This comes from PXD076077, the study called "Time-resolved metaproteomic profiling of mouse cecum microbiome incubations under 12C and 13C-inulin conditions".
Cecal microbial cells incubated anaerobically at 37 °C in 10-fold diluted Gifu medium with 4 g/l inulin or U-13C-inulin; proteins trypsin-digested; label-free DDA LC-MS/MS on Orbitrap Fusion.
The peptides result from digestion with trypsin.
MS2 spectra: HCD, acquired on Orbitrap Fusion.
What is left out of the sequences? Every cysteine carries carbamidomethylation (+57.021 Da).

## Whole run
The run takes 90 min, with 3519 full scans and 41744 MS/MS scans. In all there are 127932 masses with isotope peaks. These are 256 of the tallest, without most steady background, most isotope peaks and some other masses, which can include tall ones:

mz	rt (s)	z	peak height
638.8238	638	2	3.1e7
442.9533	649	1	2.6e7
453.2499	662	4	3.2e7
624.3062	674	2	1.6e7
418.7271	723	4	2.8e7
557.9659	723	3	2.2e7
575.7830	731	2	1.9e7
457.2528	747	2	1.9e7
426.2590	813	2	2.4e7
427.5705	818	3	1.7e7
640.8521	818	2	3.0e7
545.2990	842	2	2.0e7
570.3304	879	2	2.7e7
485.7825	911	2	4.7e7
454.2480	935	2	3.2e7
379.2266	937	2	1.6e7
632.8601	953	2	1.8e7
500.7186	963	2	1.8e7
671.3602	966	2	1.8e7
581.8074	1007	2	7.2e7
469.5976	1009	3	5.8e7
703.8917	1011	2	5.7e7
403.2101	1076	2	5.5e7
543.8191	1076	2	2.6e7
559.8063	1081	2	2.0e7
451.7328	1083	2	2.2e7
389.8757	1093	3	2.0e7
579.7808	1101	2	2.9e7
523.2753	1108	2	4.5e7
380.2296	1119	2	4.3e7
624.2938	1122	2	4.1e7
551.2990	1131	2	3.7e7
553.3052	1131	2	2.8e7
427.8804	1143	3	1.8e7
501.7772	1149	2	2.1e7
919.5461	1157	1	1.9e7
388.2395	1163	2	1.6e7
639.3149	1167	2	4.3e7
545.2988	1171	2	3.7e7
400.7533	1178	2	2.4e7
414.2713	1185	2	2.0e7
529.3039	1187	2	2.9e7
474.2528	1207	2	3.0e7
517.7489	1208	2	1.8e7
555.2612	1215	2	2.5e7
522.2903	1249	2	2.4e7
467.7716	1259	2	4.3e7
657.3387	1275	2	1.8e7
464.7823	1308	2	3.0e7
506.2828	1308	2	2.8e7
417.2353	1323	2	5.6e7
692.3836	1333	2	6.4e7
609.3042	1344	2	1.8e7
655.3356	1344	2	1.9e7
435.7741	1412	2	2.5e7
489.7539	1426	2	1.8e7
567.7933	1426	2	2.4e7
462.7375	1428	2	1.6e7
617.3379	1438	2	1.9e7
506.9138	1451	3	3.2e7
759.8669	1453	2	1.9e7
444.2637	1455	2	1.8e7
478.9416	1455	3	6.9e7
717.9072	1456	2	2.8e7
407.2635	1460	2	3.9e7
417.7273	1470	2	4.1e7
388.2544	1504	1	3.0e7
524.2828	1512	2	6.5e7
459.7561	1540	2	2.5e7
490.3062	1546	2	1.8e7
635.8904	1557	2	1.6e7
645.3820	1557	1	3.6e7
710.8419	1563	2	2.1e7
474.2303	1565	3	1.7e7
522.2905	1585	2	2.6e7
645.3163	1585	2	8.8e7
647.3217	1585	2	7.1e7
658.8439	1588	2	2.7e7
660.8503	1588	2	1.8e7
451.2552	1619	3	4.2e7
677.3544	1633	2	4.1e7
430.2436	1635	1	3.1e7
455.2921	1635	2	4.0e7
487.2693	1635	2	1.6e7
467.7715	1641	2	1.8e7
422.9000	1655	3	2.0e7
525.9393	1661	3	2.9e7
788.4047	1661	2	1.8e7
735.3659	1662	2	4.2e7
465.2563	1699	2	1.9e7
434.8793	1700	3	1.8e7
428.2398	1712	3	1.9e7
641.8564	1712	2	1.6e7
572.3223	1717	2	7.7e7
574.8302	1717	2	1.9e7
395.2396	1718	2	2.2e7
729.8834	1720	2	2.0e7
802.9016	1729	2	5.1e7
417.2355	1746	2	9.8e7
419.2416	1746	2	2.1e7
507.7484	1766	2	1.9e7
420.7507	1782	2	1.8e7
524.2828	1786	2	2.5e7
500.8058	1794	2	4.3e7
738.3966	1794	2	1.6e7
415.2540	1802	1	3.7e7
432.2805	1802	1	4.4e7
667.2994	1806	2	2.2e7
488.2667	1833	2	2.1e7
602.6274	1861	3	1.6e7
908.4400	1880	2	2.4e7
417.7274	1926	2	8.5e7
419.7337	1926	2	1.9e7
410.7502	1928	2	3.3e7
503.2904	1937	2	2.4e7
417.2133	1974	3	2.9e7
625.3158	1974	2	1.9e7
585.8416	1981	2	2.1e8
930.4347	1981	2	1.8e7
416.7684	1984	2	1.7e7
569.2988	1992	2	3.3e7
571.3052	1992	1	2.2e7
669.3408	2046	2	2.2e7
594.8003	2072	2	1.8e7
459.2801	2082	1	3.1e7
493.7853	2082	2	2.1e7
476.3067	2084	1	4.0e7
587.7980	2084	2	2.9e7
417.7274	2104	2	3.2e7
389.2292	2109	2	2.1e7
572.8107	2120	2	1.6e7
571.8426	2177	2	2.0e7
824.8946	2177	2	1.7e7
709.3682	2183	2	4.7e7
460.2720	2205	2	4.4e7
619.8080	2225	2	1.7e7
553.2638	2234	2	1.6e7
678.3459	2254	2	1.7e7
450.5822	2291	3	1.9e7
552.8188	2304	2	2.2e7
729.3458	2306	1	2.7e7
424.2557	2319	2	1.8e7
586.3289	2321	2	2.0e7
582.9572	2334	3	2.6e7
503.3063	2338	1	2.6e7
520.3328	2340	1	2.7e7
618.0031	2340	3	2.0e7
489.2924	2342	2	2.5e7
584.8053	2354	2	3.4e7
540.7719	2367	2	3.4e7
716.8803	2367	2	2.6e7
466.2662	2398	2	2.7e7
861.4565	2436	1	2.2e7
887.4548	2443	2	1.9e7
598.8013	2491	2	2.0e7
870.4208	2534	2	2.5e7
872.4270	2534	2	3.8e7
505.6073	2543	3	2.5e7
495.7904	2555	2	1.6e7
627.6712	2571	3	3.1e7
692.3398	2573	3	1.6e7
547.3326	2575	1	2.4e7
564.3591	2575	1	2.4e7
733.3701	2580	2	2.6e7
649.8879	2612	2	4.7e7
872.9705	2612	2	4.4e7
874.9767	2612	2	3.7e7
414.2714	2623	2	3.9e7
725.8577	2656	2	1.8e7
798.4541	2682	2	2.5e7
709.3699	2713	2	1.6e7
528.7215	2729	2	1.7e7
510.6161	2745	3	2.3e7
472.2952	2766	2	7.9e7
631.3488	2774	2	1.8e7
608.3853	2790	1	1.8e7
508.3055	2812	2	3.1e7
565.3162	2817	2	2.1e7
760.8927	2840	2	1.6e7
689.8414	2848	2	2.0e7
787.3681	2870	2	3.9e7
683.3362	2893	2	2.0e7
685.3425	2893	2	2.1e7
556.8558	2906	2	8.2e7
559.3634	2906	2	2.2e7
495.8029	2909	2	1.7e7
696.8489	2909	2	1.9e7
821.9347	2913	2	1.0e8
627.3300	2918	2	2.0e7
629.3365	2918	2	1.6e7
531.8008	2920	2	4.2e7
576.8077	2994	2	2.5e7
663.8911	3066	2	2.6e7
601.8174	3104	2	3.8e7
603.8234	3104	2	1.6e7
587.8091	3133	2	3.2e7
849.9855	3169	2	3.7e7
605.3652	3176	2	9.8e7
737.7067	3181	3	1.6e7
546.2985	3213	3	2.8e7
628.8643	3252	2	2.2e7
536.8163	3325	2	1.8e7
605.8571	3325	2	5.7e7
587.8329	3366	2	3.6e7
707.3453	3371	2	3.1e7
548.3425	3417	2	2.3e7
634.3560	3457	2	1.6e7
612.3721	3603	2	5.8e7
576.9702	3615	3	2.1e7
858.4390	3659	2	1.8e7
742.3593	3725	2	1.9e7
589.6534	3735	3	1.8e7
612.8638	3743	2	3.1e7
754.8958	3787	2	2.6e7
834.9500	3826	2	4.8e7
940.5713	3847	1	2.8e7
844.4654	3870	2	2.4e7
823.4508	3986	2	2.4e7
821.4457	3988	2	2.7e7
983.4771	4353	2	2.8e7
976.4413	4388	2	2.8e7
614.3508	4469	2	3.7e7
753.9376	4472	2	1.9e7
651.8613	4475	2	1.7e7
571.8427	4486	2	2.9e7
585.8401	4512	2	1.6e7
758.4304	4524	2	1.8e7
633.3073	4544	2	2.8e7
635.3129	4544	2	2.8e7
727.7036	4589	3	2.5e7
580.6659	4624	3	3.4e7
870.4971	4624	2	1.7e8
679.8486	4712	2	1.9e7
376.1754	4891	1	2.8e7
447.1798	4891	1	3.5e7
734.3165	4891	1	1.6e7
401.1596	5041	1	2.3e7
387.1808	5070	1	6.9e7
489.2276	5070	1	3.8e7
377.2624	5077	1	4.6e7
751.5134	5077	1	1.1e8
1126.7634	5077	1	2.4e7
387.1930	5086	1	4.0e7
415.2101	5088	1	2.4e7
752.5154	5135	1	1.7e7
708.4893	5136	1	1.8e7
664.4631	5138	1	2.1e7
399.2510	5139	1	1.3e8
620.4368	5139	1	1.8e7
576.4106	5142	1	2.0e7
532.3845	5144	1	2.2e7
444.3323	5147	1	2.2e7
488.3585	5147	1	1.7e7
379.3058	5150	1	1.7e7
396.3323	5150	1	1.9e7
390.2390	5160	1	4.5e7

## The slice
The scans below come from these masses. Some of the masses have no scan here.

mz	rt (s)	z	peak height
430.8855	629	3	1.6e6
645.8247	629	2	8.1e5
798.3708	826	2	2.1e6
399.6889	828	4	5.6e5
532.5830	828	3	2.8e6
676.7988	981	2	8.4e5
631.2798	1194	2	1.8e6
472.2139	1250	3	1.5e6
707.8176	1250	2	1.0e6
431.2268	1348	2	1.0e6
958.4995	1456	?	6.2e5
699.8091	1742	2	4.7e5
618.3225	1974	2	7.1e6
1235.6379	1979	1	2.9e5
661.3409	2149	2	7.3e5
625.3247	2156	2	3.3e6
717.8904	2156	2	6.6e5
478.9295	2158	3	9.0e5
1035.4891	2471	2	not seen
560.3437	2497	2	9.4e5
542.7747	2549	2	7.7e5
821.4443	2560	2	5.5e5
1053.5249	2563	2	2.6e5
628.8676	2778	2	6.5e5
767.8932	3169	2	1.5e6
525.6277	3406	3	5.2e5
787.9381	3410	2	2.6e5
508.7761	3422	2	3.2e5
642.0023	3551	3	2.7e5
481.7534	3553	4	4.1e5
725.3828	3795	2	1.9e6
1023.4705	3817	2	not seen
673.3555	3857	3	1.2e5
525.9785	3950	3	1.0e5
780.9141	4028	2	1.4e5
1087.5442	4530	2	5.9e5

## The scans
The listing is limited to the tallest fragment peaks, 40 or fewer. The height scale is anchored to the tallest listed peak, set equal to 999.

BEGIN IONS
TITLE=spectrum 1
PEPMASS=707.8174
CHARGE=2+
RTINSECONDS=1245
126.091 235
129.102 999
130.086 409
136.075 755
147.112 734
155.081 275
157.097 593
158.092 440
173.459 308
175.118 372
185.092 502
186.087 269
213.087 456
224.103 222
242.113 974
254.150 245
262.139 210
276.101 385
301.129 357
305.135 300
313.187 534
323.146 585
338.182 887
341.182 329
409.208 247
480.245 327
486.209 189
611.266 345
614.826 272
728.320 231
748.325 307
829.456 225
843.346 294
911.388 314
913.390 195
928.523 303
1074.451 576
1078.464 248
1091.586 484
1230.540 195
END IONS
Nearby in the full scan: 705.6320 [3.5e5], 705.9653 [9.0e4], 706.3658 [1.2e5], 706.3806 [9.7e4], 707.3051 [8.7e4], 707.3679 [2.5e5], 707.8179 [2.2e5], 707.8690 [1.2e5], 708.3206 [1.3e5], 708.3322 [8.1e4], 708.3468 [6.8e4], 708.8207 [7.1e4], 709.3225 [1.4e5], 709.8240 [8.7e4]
Peak identities:
- y1 +K, 147.112
- y2 +D, 262.139
- y3 +F, 409.208
- y5 +SD, 611.266
- y6 +H, 748.325
- y7 +Y, 911.388
- y8 +Y, 1074.451
- y10 +GV, 1230.540
- b2 +SP, 185.092
- b3 +G, 242.113
- b4 +V, 341.182
- y1-H2O, 129.102
- y1-NH3, 130.086
- b3-H2O, 224.103
- a2, 157.097
- a4, 313.187
- internal-PG, 155.081
- internal-PGV, 254.150
- internal-YH, 301.129
- Y immonium, 136.075
Rank 1: SPGVYYHSDFDK (0.99)

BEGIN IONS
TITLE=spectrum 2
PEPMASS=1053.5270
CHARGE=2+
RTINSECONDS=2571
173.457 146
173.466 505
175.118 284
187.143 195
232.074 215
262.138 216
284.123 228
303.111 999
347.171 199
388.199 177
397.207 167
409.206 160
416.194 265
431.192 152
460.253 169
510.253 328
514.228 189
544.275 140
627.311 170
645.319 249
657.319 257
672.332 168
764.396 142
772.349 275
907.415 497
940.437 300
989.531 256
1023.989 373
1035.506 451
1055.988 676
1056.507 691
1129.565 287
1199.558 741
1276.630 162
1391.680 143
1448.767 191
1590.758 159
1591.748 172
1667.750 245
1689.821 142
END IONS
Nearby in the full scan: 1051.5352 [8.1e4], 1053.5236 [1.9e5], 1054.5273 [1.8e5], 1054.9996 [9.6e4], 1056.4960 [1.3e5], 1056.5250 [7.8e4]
Peak identities:
- y10, 1129.565
- y11 +F, 1276.630
- y14 +AEN, 1590.758
- y15 +V, 1689.821
- b2 +CA, 232.074
- b3 +A, 303.111
- b4 +I, 416.194
- a4, 388.199
Rank 1: CAAIVAENFPEAEKEGLEK with an M+1 precursor (0.80)

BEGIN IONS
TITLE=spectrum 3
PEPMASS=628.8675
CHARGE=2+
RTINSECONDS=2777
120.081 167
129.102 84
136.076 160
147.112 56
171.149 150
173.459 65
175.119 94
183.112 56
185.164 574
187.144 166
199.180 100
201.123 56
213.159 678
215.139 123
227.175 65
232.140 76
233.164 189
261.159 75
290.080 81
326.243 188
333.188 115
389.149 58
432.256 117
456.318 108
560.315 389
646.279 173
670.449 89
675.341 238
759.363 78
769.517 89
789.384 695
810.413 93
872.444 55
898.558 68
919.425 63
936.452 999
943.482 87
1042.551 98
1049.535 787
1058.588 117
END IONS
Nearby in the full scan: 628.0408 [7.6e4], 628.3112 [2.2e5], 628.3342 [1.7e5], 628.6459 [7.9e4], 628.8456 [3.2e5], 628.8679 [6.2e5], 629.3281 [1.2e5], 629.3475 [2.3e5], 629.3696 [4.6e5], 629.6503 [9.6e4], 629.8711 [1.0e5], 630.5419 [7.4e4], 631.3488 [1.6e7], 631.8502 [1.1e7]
Peak identities:
- y1 +K, 147.112
- y4 +PLV, 456.318
- y6 +LT, 670.449
- y7 +V, 769.517
- y8 +E, 898.558
- y9 +C, 1058.588
- y1-H2O, 129.102
- a2, 171.149
Rank 1: VVCEVLTPLVK (0.90)

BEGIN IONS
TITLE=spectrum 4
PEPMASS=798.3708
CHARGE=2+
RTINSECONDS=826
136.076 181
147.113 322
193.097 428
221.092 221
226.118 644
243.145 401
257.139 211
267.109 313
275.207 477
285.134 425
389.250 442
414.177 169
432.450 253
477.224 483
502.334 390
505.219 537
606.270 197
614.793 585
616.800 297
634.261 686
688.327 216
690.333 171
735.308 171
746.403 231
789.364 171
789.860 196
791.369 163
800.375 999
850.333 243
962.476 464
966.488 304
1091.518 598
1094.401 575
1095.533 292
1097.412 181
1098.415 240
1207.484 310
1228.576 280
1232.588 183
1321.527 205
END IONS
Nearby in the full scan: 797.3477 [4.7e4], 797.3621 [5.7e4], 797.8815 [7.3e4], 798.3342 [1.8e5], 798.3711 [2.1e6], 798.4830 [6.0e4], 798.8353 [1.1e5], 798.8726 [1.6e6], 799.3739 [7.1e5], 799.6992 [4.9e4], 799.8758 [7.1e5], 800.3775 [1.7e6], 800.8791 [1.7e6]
Peak identities:
- y1 +K, 147.113
- y2 +K, 275.207
- y3 +N, 389.250
- y4 +I, 502.334
- y6 +ED, 746.403
- y8 +TD, 962.476
- y9 +E, 1091.518
- y10 +H, 1228.576
- y10^2+, 614.793
- y11^2+ +F, 688.327
- b2 +GY, 221.092
- b4 +FH, 505.219
- b5 +E, 634.261
- b6 +T, 735.308
- b7 +D, 850.333
- b9 +ED, 1094.401
- b10 +I, 1207.484
- b11 +N, 1321.527
- a2, 193.097
- a4, 477.224
- a5, 606.270
- precursor-H2O^2+, 789.364
- precursor-NH3^2+, 789.860
- internal-NK, 243.145
- internal-FH-CO, 257.139
- internal-HE, 267.109
- internal-FH, 285.134
- internal-FHE, 414.177
- Y immonium, 136.076
Rank 1: GYFHETDEDINKK (0.99)

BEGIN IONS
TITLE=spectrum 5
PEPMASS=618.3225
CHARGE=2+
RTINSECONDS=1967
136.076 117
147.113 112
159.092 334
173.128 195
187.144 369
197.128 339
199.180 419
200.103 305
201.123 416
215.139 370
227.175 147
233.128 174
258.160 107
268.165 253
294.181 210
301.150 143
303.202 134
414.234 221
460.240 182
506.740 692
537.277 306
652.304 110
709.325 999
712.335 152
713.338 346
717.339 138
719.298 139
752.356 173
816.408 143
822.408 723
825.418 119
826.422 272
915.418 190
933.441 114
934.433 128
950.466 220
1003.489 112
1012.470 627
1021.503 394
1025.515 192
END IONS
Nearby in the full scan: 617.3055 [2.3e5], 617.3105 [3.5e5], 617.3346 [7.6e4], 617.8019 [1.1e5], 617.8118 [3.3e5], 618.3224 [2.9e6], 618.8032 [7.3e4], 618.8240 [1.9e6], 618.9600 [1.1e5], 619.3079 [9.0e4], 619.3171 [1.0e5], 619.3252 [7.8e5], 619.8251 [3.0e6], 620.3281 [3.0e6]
Peak identities:
- y4, 537.277
- y5 +D, 652.304
- y6 +G, 709.325
- y7 +L, 822.408
- y8 +Q, 950.466
- y9 +A, 1021.503
- b2 +LT, 215.139
- b4 +AQ, 414.234
- y8-NH3, 933.441
- y9-H2O, 1003.489
- b2-H2O, 197.128
- b3-H2O, 268.165
- a2, 187.144
- internal-AQ, 200.103
- internal-TAQ, 301.150
Rank 1: LTAQLGDTNFR (0.99)

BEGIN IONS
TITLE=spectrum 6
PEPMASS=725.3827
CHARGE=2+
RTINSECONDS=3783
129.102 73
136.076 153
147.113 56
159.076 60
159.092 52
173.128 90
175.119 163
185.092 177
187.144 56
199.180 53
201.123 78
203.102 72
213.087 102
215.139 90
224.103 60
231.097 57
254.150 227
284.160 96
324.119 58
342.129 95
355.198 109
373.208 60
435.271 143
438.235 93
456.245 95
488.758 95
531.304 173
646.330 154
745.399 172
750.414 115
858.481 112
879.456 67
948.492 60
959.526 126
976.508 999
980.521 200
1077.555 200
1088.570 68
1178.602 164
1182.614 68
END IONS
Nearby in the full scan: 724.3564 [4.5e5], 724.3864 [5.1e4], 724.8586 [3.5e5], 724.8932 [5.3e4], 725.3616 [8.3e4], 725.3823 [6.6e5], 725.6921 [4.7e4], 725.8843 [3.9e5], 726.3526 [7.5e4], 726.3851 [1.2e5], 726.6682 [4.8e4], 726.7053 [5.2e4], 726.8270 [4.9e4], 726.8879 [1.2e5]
Peak identities:
- y1 +R, 175.119
- y3 +LF, 435.271
- y6 +SLD, 750.414
- y7 +E, 879.456
- y8 +P, 976.508
- y8^2+, 488.758
- y9 +T, 1077.555
- y10 +T, 1178.602
- b2 +AS, 159.076
- b4 +LT, 373.208
- b3-H2O, 254.150
- b4-H2O, 355.198
- b5-H2O, 456.245
- internal-SL-CO, 173.128
- internal-TT-H2O, 185.092
- internal-LT-CO, 187.144
- internal-SL, 201.123
- internal-TT, 203.102
- internal-LT, 215.139
Rank 1: ASLTTPESLDLFR (0.99)

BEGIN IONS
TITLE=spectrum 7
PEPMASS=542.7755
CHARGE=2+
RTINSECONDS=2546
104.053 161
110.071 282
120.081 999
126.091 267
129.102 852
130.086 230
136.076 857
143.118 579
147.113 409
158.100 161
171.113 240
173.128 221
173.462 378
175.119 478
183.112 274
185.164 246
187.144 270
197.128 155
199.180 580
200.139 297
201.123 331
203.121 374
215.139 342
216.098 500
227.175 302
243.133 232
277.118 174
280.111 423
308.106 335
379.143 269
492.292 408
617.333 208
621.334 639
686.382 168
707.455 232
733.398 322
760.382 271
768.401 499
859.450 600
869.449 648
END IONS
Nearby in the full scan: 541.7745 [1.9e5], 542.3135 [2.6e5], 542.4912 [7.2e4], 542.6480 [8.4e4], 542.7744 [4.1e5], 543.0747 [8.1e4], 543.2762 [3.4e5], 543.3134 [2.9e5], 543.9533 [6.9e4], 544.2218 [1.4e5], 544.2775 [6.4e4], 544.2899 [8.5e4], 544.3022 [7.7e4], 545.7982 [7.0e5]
Peak identities:
- y1 +R, 175.119
- y4 +AVF, 492.292
- y5 +E, 621.334
- y6 +F, 768.401
- y7 +T, 869.449
- b2 +TN, 216.098
- F immonium, 120.081
Rank 1: TNTFEAVFR (0.99)

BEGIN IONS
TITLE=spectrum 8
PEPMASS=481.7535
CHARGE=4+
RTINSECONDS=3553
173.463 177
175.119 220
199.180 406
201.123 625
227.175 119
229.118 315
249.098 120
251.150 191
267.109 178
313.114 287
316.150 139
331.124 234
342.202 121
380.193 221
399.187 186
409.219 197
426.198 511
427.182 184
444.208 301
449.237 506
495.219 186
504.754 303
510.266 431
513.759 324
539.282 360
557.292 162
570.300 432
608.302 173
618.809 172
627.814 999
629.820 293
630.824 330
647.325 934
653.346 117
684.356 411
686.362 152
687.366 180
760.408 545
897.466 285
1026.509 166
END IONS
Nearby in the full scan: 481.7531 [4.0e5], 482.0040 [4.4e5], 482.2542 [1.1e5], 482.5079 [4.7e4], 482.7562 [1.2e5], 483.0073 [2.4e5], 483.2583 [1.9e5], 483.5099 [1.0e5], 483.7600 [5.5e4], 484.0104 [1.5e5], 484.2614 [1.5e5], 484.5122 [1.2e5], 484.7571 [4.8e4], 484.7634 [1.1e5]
Peak identities:
- y1 +R, 175.119
- y3 +AY, 409.219
- y4 +T, 510.266
- y5 +H, 647.325
- y6 +L, 760.408
- y7 +H, 897.466
- y7^2+, 449.237
- y8 +E, 1026.509
- y8^2+, 513.759
- y9^2+ +I, 570.300
- y10^2+ +D, 627.814
- y11^2+ +L, 684.356
- b3 +QSD, 331.124
- b4 +L, 444.208
- b5 +L, 557.292
- y8-H2O^2+, 504.754
- y10-H2O^2+, 618.809
- b3-H2O, 313.114
- b4-H2O, 426.198
- b4-NH3, 427.182
- b5-H2O, 539.282
- b6-NH3, 653.346
- b11-NH3^2+, 630.824
- internal-LL-CO, 199.180
- internal-DL-CO, 201.123
- internal-LL, 227.175
- internal-DL, 229.118
- internal-EH-H2O, 249.098
- internal-HL, 251.150
- internal-EH, 267.109
- internal-SDL, 316.150
- internal-DLL, 342.202
- internal-IEH, 380.193
- internal-DIEH, 495.219
Rank 1: QSDLLLDIEHLHTAYR (0.99)

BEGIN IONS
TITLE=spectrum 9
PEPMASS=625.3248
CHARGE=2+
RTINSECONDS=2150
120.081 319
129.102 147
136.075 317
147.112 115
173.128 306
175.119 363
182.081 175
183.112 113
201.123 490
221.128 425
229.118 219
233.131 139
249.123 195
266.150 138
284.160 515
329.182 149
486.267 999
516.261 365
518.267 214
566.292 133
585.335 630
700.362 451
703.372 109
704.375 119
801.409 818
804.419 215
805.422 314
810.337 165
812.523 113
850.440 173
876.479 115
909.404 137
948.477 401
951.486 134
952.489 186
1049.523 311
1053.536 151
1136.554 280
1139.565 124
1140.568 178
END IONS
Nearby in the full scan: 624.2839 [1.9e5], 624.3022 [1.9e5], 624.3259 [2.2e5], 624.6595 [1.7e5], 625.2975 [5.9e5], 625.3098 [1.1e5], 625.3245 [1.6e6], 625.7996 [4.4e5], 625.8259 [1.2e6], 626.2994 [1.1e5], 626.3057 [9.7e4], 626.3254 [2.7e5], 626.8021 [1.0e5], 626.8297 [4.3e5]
Peak identities:
- y1 +R, 175.119
- y4 +PVD, 486.267
- y5 +V, 585.335
- y6 +D, 700.362
- y7 +T, 801.409
- y8 +F, 948.477
- y9 +T, 1049.523
- y10 +S, 1136.554
- b2 +IS, 201.123
- y9-H2O^2+, 516.261
- b2-H2O, 183.112
- b3-H2O, 284.160
- a2, 173.128
- internal-TF-CO, 221.128
- internal-TF, 249.123
- F immonium, 120.081
Rank 1: ISTFTDVPVDR (0.99)

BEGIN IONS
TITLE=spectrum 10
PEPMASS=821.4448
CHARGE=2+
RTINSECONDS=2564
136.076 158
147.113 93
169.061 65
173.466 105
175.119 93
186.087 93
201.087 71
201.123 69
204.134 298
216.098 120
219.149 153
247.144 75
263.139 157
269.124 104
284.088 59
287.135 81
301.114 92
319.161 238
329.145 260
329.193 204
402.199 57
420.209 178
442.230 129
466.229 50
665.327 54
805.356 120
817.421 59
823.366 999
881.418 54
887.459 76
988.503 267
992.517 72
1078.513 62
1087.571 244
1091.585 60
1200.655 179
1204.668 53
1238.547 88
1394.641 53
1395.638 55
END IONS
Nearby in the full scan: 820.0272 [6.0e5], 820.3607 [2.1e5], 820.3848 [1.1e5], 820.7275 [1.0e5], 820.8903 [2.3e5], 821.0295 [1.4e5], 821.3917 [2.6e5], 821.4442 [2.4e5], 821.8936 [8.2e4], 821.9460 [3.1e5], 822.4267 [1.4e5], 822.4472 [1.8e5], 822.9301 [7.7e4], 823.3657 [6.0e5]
Peak identities:
- y1 +R, 175.119
- y3 +PG, 329.193
- y8, 887.459
- y9 +T, 988.503
- y10 +V, 1087.571
- y11 +L, 1200.655
- b2 +AE, 201.087
- b3 +Q, 329.145
- b4 +I, 442.230
Rank 1: AEQILVTTTENIPGR (0.99)

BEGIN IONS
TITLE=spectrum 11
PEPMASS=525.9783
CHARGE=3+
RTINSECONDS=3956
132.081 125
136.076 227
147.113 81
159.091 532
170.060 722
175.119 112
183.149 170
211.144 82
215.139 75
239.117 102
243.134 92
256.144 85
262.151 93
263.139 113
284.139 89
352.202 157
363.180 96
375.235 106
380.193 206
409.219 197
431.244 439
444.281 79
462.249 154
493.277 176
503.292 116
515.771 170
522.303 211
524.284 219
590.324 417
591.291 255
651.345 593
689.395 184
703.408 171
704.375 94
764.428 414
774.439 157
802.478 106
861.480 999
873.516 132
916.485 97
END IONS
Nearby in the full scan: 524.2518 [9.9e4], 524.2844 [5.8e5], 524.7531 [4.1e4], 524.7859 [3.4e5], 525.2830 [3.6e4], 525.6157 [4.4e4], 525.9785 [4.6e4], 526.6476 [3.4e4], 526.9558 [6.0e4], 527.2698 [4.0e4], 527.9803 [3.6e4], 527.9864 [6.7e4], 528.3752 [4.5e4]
Peak identities:
- y1 +R, 175.119
- y2 +S, 262.151
- y3 +L, 375.235
- y4 +Q, 503.292
- y6 +LS, 703.408
- y7 +A, 774.439
- b2 +EL, 243.134
- b3 +H, 380.193
- b4 +I, 493.277
- b5 +P, 590.324
- b6 +V, 689.395
- b7 +I, 802.478
- b8 +A, 873.516
- a2, 215.139
Rank 1: ELHIPVIALSQLSR (0.98)

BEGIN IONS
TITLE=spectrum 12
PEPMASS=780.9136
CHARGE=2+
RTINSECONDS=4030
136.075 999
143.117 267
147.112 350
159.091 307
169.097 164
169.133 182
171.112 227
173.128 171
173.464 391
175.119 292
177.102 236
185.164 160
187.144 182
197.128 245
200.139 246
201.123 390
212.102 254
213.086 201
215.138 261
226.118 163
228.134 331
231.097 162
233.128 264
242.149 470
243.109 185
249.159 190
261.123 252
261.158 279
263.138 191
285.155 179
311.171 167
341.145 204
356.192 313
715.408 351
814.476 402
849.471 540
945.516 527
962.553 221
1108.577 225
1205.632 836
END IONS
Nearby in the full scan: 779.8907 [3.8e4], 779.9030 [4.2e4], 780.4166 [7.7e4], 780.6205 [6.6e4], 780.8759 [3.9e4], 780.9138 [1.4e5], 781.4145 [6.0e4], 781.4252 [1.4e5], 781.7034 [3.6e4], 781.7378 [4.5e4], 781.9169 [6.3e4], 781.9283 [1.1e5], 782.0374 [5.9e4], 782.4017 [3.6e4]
Peak identities:
- y1 +R, 175.119
- y6, 715.408
- y7 +V, 814.476
- y8 +M, 945.516
- y9 +Y, 1108.577
- y10 +P, 1205.632
- b3 +AGL, 242.149
- b4 +N, 356.192
- internal-GLN, 285.155
- Y immonium, 136.075
Rank 1: AGLNPYMVEIANIR (0.99)

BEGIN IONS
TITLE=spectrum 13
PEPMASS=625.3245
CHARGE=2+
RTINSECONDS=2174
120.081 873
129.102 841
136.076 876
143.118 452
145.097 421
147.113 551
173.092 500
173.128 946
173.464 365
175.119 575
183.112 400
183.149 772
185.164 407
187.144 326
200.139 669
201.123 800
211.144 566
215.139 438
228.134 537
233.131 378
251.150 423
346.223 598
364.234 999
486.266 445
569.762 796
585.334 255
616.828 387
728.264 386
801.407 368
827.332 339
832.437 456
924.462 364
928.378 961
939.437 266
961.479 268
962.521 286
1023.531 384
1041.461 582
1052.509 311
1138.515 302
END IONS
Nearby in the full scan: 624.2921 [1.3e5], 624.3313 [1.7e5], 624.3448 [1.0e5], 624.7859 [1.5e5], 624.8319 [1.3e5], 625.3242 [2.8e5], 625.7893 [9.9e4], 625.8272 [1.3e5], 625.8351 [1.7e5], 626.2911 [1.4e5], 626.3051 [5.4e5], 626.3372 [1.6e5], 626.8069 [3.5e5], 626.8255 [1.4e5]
Same precursor as scan 9 and at about the same time. Shared peaks include scan 9's b2, y1, y4, y5 and y7.
Peak identities:
- y1 +R, 175.119
- y4 +PVD, 486.266
- y5 +V, 585.334
- y7 +TD, 801.407
- b2 +IS, 201.123
- b2-H2O, 183.112
- a2, 173.128
- F immonium, 120.081
Rank 1: ISTFTDVPVDR (0.99)

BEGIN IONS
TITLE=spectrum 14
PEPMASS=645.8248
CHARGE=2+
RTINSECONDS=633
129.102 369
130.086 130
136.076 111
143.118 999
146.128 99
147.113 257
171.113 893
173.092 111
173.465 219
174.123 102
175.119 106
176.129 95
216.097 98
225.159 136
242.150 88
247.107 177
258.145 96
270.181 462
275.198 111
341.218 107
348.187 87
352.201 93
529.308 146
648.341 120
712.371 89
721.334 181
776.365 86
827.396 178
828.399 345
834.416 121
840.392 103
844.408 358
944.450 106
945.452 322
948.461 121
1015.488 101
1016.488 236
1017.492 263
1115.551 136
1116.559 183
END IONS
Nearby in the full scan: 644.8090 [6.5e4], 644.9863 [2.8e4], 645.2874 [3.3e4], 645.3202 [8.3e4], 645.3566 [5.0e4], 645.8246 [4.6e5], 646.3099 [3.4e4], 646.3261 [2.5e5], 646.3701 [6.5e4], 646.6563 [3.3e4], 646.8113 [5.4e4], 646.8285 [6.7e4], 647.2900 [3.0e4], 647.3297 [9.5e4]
Peak identities:
- y1 +K, 147.113
- y6, 776.365
- b5^2+, 258.145
- b9, 1015.488
- y1-H2O, 129.102
- y1-NH3, 130.086
Rank 1: LSDAKEEEIEK (0.90)

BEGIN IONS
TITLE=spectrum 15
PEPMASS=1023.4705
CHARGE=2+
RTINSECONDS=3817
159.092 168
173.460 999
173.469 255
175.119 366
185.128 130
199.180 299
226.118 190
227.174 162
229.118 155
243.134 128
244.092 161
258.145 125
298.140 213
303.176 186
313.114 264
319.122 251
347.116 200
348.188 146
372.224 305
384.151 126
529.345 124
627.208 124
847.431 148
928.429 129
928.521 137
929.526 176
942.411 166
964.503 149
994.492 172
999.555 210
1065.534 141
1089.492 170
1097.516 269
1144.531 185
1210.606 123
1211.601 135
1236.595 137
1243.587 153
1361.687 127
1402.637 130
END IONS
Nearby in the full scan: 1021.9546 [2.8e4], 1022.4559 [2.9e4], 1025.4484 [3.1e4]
Peak identities: no assignments
Rank 1: unidentified

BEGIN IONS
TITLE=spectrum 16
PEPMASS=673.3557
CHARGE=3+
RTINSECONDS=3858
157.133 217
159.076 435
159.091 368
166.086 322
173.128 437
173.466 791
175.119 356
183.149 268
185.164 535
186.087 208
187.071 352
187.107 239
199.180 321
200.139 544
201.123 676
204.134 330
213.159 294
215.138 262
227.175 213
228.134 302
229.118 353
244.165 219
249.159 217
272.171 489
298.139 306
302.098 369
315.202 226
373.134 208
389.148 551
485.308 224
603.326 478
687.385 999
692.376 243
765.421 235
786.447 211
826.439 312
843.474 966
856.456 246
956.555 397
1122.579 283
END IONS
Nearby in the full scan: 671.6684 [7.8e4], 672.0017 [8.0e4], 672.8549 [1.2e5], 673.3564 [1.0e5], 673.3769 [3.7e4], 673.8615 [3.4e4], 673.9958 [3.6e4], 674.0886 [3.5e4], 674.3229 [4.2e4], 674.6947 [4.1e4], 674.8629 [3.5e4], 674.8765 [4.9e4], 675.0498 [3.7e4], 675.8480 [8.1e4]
Peak identities: no assignments
Rank 1: unknown

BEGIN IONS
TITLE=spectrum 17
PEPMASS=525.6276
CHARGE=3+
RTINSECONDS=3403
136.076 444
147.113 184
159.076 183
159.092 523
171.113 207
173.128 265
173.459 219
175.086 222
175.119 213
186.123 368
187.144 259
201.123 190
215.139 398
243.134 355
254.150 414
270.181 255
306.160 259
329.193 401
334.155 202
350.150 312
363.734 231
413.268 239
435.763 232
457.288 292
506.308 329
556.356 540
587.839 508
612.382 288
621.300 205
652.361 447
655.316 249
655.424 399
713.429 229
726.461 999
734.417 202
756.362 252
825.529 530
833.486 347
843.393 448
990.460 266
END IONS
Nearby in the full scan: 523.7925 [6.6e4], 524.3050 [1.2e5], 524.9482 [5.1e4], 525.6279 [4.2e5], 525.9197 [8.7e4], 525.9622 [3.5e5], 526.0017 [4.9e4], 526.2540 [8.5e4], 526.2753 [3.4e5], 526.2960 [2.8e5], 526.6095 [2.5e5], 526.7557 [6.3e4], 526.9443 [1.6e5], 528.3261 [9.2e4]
Peak identities:
- y1 +R, 175.119
- y3 +PG, 329.193
- y4 +K, 457.288
- y5 +V, 556.356
- y6 +V, 655.424
- y7 +A, 726.461
- y7^2+, 363.734
- y8 +V, 825.529
- y8^2+, 413.268
- y9^2+ +W, 506.308
- y10^2+ +Y, 587.839
- y11^2+ +E, 652.361
- b2 +GT, 159.076
- b3-H2O, 254.150
- internal-VA, 171.113
- internal-TL-CO, 187.144
- internal-TL, 215.139
- internal-LE, 243.134
- internal-VAV, 270.181
- internal-YW, 350.150
- Y immonium, 136.076
- W immonium, 159.092
Rank 1: GTLEYWVAVVKPGR (0.99)

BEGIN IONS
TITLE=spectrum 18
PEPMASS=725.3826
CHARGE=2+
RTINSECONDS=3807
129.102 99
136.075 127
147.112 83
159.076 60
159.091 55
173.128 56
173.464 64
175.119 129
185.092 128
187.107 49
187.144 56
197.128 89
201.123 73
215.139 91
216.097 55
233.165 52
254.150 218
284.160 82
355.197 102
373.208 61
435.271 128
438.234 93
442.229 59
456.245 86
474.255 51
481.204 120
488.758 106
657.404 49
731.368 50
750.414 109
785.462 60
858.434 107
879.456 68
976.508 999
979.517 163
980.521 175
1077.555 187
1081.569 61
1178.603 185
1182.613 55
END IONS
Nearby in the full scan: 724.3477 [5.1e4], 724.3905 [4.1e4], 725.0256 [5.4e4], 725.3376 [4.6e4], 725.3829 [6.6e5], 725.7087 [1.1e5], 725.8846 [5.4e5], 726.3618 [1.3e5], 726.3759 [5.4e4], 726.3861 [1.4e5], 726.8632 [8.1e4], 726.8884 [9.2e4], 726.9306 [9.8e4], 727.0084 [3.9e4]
Same precursor as scan 6 and at about the same time. Recurring here: scan 6's y1, y3, y6, y7, y8, y8^2+, y9 and y10.
Peak identities:
- y1 +R, 175.119
- y3 +LF, 435.271
- y6 +SLD, 750.414
- y7 +E, 879.456
- y8 +P, 976.508
- y8^2+, 488.758
- y9 +T, 1077.555
- y10 +T, 1178.603
- b2 +AS, 159.076
- b4 +LT, 373.208
- b5 +T, 474.255
- b3-H2O, 254.150
- b4-H2O, 355.197
- b5-H2O, 456.245
- internal-SL-CO, 173.128
- internal-LT-CO, 187.144
- internal-LT-H2O, 197.128
- internal-SL, 201.123
- internal-LT, 215.139
Rank 1: ASLTTPESLDLFR (0.99)

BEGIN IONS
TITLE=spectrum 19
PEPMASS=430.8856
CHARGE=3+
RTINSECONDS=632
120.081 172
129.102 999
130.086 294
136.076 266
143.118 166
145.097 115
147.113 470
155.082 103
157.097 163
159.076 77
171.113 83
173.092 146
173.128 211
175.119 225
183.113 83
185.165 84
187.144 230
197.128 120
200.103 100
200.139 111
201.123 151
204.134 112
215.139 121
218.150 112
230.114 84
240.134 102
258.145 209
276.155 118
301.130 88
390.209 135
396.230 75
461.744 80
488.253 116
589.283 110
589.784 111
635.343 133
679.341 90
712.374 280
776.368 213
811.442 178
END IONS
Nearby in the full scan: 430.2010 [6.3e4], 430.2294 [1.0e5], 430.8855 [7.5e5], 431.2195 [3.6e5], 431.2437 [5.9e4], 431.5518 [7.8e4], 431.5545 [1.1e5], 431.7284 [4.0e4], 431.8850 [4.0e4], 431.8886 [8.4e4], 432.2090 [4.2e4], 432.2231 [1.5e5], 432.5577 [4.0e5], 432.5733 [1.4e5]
Same neutral mass as scan 14, at another charge and at about the same time. The peaks in common include scan 14's b5^2+, y1 and y6.
Peak identities:
- y1 +K, 147.113
- y2 +E, 276.155
- y6, 776.368
- y8^2+ +AK, 488.253
- y10^2+ +SD, 589.283
- b2 +LS, 201.123
- b5^2+ +DAK, 258.145
- y1-H2O, 129.102
- y1-NH3, 130.086
- b2-H2O, 183.113
- a2, 173.128
- y10^2+ isotope, 589.784
Rank 1: LSDAKEEEIEK (0.99)

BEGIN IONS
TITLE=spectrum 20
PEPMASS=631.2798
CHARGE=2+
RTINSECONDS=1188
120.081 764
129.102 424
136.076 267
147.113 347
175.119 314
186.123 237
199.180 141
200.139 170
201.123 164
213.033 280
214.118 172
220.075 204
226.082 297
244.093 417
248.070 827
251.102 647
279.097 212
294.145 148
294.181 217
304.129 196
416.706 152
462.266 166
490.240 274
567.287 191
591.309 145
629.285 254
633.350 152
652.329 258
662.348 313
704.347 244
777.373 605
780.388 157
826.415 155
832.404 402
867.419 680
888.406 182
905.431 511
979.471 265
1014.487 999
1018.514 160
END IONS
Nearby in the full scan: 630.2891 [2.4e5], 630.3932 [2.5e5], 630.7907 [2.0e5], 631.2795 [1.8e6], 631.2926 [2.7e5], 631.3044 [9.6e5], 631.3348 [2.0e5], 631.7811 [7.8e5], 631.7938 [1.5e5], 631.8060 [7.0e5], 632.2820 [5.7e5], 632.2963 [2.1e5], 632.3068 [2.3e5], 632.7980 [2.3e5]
Peak identities:
- y1 +K, 147.113
- y2 +F, 294.181
- y5 +TQE, 652.329
- y6 +Q, 780.388
- y7 +S, 867.419
- y8 +F, 1014.487
- b2 +SC, 248.070
- y1-H2O, 129.102
- a2, 220.075
- F immonium, 120.081
Rank 1: SCFSQTQEFK (0.99)

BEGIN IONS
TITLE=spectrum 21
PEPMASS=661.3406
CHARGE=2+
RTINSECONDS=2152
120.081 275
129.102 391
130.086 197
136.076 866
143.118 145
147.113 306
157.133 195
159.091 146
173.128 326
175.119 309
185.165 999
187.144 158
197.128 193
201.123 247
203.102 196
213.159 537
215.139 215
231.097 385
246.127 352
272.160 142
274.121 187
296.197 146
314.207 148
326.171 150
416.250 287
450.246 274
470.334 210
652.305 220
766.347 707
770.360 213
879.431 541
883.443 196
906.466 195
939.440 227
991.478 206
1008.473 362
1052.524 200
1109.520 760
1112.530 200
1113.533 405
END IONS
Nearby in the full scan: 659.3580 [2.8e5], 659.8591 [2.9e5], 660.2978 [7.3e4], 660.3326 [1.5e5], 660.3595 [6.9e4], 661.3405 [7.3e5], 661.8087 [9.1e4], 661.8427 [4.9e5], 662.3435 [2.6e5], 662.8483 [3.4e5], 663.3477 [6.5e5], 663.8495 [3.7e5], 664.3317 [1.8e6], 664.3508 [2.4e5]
Peak identities:
- y1 +R, 175.119
- y3 +QF, 450.246
- y5 +SD, 652.305
- y6 +N, 766.347
- y7 +I, 879.431
- y8 +E, 1008.473
- y9 +T, 1109.520
- b2 +VL, 213.159
- b3 +T, 314.207
- b3-H2O, 296.197
- a2, 185.165
- internal-LT-CO, 187.144
- internal-LT-H2O, 197.128
- internal-TE-CO, 203.102
- internal-LT, 215.139
- internal-TE, 231.097
- F immonium, 120.081
Rank 1: VLTEINSDQFR (0.99)

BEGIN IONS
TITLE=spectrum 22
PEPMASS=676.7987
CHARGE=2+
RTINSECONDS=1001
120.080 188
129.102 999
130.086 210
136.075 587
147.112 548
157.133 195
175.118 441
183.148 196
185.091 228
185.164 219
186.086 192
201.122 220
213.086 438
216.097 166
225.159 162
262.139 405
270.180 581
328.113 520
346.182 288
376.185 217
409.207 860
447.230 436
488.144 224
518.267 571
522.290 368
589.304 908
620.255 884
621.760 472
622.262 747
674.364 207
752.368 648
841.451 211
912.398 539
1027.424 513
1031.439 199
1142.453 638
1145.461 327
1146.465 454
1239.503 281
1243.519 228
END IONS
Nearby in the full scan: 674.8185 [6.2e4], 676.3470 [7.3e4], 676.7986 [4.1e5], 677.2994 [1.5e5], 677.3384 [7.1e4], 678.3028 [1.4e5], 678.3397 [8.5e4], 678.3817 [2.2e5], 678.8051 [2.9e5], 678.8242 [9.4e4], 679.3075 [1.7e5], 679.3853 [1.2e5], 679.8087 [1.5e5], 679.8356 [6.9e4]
Peak identities:
- y1 +R, 175.118
- y3 +GN, 346.182
- y4 +T, 447.230
- y5 +A, 518.267
- y6 +A, 589.304
- y7 +Y, 752.368
- y8 +C, 912.398
- y9 +D, 1027.424
- y10 +D, 1142.453
- y11 +P, 1239.503
- y11^2+, 620.255
- a2, 183.148
- internal-PD-CO, 185.091
- internal-PD, 213.086
- internal-PDD, 328.113
- internal-PDDC, 488.144
- Y immonium, 136.075
Rank 1: IPDDCYAATGNR (0.99)

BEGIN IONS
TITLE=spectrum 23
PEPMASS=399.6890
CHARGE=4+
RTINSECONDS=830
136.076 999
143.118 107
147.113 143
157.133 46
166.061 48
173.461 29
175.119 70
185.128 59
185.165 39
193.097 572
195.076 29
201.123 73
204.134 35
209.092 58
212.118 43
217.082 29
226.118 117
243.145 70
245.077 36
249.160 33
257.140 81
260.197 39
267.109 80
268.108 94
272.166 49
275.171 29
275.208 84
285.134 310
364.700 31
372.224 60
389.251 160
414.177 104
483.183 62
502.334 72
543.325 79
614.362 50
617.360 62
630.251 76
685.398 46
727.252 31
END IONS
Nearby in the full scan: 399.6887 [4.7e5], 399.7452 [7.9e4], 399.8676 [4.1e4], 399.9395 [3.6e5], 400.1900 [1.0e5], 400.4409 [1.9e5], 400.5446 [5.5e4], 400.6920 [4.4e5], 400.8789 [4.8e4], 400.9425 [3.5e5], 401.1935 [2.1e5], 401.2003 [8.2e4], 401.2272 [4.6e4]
The same neutral mass as scan 4, at another charge and at about the same time. The peaks in common include that scan's y1, y2, y3 and y4.
Peak identities:
- y1 +K, 147.113
- y2 +K, 275.208
- y3 +N, 389.251
- y4 +I, 502.334
- y5 +D, 617.360
- y3-NH3, 372.224
- y6-H2O^2+, 364.700
- a2, 193.097
- internal-TD, 217.082
- internal-NK, 243.145
- internal-DE, 245.077
- internal-FH-CO, 257.140
- internal-HE, 267.109
- internal-FH, 285.134
- internal-FHE, 414.177
- internal-HETD, 483.183
- Y immonium, 136.076
Rank 1: GYFHETDEDINKK (0.90)

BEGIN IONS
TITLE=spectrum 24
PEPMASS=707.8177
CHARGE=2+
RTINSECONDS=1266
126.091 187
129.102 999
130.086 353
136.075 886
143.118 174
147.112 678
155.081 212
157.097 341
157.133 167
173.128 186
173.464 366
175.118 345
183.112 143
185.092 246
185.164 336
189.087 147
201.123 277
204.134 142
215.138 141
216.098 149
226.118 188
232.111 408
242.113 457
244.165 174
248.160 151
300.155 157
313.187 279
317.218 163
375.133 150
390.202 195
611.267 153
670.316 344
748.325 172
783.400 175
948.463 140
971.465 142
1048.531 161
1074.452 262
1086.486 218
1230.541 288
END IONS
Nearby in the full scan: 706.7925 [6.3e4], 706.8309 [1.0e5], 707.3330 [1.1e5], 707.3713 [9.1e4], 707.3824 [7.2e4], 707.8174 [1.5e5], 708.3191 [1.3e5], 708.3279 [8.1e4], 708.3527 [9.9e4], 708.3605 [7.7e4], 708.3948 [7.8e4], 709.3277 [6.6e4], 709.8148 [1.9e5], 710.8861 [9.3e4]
The same precursor as scan 1 and at about the same time. The peaks in common include scan 1's b2, b3, y1, y5, y6, y8 and y10.
Peak identities:
- y1 +K, 147.112
- y5, 611.267
- y6 +H, 748.325
- y8 +YY, 1074.452
- y10 +GV, 1230.541
- b2 +SP, 185.092
- b3 +G, 242.113
- y1-H2O, 129.102
- y1-NH3, 130.086
- a2, 157.097
- Y immonium, 136.075
Rank 1: SPGVYYHSDFDK (0.99)

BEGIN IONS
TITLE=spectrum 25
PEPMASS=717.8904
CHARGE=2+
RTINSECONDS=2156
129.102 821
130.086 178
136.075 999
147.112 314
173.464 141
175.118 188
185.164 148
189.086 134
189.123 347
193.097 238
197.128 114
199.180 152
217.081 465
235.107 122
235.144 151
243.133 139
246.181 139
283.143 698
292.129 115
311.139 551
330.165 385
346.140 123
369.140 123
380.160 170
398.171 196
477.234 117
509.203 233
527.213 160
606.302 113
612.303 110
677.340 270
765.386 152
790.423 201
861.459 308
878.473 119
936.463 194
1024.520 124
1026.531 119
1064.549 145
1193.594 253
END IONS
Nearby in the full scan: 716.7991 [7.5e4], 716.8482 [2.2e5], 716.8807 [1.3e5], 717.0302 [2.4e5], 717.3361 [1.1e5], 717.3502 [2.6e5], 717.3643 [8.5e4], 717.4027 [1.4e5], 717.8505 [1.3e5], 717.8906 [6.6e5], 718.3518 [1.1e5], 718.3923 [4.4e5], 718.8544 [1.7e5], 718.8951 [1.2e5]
Peak identities:
- y1 +K, 147.112
- y2 +V, 246.181
- y6, 765.386
- y7 +I, 878.473
- y8 +W, 1064.549
- y9 +E, 1193.594
- b8, 1026.531
- y1-H2O, 129.102
- y1-NH3, 130.086
- Y immonium, 136.075
Rank 1: KLEWINNQYVK (0.99)

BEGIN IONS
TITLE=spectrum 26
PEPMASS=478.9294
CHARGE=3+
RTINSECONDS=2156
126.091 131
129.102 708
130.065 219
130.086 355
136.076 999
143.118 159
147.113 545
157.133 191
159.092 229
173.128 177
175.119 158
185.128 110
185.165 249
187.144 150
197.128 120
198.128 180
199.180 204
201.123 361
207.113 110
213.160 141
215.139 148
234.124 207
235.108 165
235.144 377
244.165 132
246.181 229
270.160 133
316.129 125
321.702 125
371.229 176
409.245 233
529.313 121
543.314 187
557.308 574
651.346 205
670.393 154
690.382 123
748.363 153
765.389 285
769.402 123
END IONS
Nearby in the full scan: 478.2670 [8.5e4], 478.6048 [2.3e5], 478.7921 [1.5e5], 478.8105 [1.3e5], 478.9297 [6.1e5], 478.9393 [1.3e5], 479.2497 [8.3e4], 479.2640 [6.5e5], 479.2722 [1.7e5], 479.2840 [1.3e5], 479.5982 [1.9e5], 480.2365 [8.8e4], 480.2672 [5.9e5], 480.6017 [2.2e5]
Same neutral mass as scan 25, in a different charge state and at about the same time. The peaks in common include scan 25's y1, y2 and y6.
Peak identities:
- y1 +K, 147.113
- y2 +V, 246.181
- y3 +Y, 409.245
- y5 +NQ, 651.346
- y6 +N, 765.389
- b3 +KLE, 371.229
- b4 +W, 557.308
- b5 +I, 670.393
- y1-H2O, 129.102
- y1-NH3, 130.086
- y6-NH3, 748.363
- a4, 529.313
- internal-EW, 316.129
- Y immonium, 136.076
- W immonium, 159.092
Rank 1: KLEWINNQYVK (0.99)

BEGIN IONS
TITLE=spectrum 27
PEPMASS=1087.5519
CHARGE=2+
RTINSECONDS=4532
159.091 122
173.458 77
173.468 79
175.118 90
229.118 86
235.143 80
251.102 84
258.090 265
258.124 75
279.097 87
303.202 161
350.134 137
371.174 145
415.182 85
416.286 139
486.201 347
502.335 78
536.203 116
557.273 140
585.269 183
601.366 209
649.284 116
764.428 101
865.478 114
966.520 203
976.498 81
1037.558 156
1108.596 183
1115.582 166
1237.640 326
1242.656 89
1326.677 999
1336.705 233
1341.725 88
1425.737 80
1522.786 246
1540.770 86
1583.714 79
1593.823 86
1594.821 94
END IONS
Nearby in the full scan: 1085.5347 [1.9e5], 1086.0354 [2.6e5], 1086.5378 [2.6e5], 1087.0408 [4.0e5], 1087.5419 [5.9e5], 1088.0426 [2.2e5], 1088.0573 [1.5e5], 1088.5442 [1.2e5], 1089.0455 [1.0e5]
Peak identities:
- y3 +GVK, 303.202
- y4 +I, 416.286
- y6 +GQ, 601.366
- y7 +Y, 764.428
- y8 +T, 865.478
- y9 +T, 966.520
- y10 +A, 1037.558
- y11 +A, 1108.596
- y12 +E, 1237.640
- y13 +V, 1336.705
- y14 +W, 1522.786
- y15 +A, 1593.823
- b4, 415.182
- b6 +YA, 649.284
- internal-DYA, 350.134
- W immonium, 159.091
- y15 isotope, 1594.821
Rank 1: ADIDYAWVEAATTYGQIGVK with an M+3 precursor (0.90)

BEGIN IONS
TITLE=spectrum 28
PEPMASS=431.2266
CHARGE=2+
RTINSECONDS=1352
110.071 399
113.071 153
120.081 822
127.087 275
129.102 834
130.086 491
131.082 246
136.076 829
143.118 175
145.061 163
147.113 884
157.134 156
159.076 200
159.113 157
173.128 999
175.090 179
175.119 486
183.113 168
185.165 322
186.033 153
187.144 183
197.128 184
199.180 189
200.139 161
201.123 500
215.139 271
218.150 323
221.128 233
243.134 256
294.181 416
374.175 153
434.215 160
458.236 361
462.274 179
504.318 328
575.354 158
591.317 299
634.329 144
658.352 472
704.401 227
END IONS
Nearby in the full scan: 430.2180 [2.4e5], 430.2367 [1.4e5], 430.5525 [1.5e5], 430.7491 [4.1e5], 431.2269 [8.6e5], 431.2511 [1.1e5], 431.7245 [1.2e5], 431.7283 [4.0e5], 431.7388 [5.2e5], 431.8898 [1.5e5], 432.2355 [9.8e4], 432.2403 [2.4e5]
Peak identities:
- y1 +K, 147.113
- y2 +F, 294.181
- y4 +PI, 504.318
- y5 +A, 575.354
- y1-H2O, 129.102
- y1-NH3, 130.086
- a2, 145.061
- F immonium, 120.081
Rank 1: N[Deamidated]GNAPIFK (0.85); alternatively NGN[Deamidated]APIFK (0.10)
The fragments leave the site open.

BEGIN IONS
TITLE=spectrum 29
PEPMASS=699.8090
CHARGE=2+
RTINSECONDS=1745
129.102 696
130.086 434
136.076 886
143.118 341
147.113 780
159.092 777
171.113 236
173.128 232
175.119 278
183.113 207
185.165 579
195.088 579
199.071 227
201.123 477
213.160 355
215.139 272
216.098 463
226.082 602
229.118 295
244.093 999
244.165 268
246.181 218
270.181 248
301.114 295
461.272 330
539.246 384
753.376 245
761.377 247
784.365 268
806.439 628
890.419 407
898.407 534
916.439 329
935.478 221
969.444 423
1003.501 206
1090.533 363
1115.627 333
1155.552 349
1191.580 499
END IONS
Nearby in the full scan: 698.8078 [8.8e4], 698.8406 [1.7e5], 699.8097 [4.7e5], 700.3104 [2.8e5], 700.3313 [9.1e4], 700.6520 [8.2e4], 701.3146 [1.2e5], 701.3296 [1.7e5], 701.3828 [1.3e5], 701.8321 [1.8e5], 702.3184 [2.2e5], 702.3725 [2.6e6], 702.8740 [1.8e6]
Peak identities:
- y1 +K, 147.113
- y2 +V, 246.181
- y4 +SQ, 461.272
- y6 +CY, 784.365
- y7 +N, 898.407
- y8 +A, 969.444
- b2 +EN, 244.093
- y1-H2O, 129.102
- y1-NH3, 130.086
- b2-H2O, 226.082
- a2, 216.098
- Y immonium, 136.076
- W immonium, 159.092
Rank 1: ENWANCYSQVK (0.99)

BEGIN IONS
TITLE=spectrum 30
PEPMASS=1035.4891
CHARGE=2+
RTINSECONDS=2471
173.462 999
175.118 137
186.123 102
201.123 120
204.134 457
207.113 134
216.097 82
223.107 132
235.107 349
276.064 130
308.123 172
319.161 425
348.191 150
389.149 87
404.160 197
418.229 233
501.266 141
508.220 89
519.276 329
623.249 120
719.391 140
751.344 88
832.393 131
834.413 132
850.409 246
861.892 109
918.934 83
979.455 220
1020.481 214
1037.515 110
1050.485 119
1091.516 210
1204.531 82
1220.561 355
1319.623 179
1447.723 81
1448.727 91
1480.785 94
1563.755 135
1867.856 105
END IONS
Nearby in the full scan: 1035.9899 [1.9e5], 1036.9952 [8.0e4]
Peak identities:
- y2 +GK, 204.134
- y3 +D, 319.161
- y4 +V, 418.229
- y5 +T, 519.276
- y7 +SI, 719.391
- y8 +D, 834.413
- y10 +GE, 1020.481
- y11 +A, 1091.516
- y12 +E, 1220.561
- y13 +V, 1319.623
- y14 +K, 1447.723
- y16^2+ +CD, 861.892
- b2 +YA, 235.107
- b3 +L, 348.191
- b4 +C, 508.220
- b5 +D, 623.249
- b6 +K, 751.344
- b7 +V, 850.409
- b8 +E, 979.455
- b9 +A, 1050.485
- y2-H2O, 186.123
- y5-H2O, 501.266
- b7-H2O, 832.393
- a2, 207.113
- internal-SI, 201.123
- internal-CD, 276.064
- internal-LCD, 389.149
- internal-CDK, 404.160
- y14 isotope, 1448.727
Rank 1: YALCDKVEAGEDSITVDGK (0.99)

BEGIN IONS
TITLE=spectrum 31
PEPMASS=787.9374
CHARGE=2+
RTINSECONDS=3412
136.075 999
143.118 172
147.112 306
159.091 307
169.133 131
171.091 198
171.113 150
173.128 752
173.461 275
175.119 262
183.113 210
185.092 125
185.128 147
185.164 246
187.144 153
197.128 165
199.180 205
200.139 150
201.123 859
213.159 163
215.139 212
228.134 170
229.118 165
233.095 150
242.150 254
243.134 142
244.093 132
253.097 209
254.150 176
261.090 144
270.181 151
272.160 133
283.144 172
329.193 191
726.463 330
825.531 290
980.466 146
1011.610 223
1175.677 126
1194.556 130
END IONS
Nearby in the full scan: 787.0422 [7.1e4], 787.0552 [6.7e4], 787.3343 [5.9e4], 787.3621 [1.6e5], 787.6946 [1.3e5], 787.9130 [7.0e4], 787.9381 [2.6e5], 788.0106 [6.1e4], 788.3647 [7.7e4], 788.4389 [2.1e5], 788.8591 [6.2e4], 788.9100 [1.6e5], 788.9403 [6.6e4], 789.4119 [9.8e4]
The same neutral mass as scan 17, in a different charge state and at about the same time. Shared peaks include scan 17's y1, y3, y7 and y8.
Peak identities:
- y1 +R, 175.119
- y3 +PG, 329.193
- y7, 726.463
- y8 +V, 825.531
- y9 +W, 1011.610
- b3 +GTL, 272.160
- b3-H2O, 254.150
- internal-VAV, 270.181
- Y immonium, 136.075
- W immonium, 159.091
Rank 1: GTLEYWVAVVKPGR (0.90)

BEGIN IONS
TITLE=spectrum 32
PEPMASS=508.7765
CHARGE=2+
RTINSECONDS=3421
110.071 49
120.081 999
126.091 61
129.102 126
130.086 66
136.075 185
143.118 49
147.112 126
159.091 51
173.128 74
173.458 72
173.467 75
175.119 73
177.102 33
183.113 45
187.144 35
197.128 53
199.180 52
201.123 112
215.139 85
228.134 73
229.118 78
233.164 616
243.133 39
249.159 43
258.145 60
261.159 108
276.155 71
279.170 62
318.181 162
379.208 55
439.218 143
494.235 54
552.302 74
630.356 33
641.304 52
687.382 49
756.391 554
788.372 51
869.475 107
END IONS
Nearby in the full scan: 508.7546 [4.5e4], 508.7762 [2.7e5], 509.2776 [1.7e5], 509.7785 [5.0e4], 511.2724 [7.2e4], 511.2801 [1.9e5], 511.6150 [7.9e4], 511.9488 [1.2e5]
Peak identities:
- y1 +K, 147.112
- y2 +E, 276.155
- y3 +Y, 439.218
- y4 +L, 552.302
- y6 +GF, 756.391
- y7 +L, 869.475
- b2 +FL, 261.159
- b3 +G, 318.181
- y1-H2O, 129.102
- y1-NH3, 130.086
- y2-H2O, 258.145
- a2, 233.164
- F immonium, 120.081
- Y immonium, 136.075
Rank 1: FLGFLYEK (0.99)

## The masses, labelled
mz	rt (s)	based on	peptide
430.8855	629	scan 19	LSDAKEEEIEK
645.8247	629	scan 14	LSDAKEEEIEK
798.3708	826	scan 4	GYFHETDEDINKK
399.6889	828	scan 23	GYFHETDEDINKK
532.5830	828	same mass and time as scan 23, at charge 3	GYFHETDEDINKK
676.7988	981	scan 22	IPDDCYAATGNR
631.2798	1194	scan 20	SCFSQTQEFK
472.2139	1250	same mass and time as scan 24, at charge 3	SPGVYYHSDFDK
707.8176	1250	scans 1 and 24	SPGVYYHSDFDK
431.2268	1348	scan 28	N[Deamidated]GNAPIFK (site uncertain)
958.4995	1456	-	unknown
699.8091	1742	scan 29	ENWANCYSQVK
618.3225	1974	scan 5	LTAQLGDTNFR
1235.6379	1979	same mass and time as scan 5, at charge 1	LTAQLGDTNFR
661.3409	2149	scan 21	VLTEINSDQFR
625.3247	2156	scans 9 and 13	ISTFTDVPVDR
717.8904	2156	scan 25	KLEWINNQYVK
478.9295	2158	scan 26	KLEWINNQYVK
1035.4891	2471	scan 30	YALCDKVEAGEDSITVDGK
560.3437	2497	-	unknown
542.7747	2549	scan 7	TNTFEAVFR
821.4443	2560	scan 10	AEQILVTTTENIPGR
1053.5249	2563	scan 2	CAAIVAENFPEAEKEGLEK with an M+1 precursor (uncertain)
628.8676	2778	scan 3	VVCEVLTPLVK
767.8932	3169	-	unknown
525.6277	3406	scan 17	GTLEYWVAVVKPGR
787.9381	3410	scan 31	GTLEYWVAVVKPGR
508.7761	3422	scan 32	FLGFLYEK
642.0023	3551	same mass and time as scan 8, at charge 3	QSDLLLDIEHLHTAYR
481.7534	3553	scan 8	QSDLLLDIEHLHTAYR
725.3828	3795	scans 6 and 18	ASLTTPESLDLFR
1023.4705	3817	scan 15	unknown
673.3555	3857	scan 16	unknown
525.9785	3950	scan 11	ELHIPVIALSQLSR
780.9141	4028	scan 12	AGLNPYMVEIANIR
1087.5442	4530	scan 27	ADIDYAWVEAATTYGQIGVK with an M+3 precursor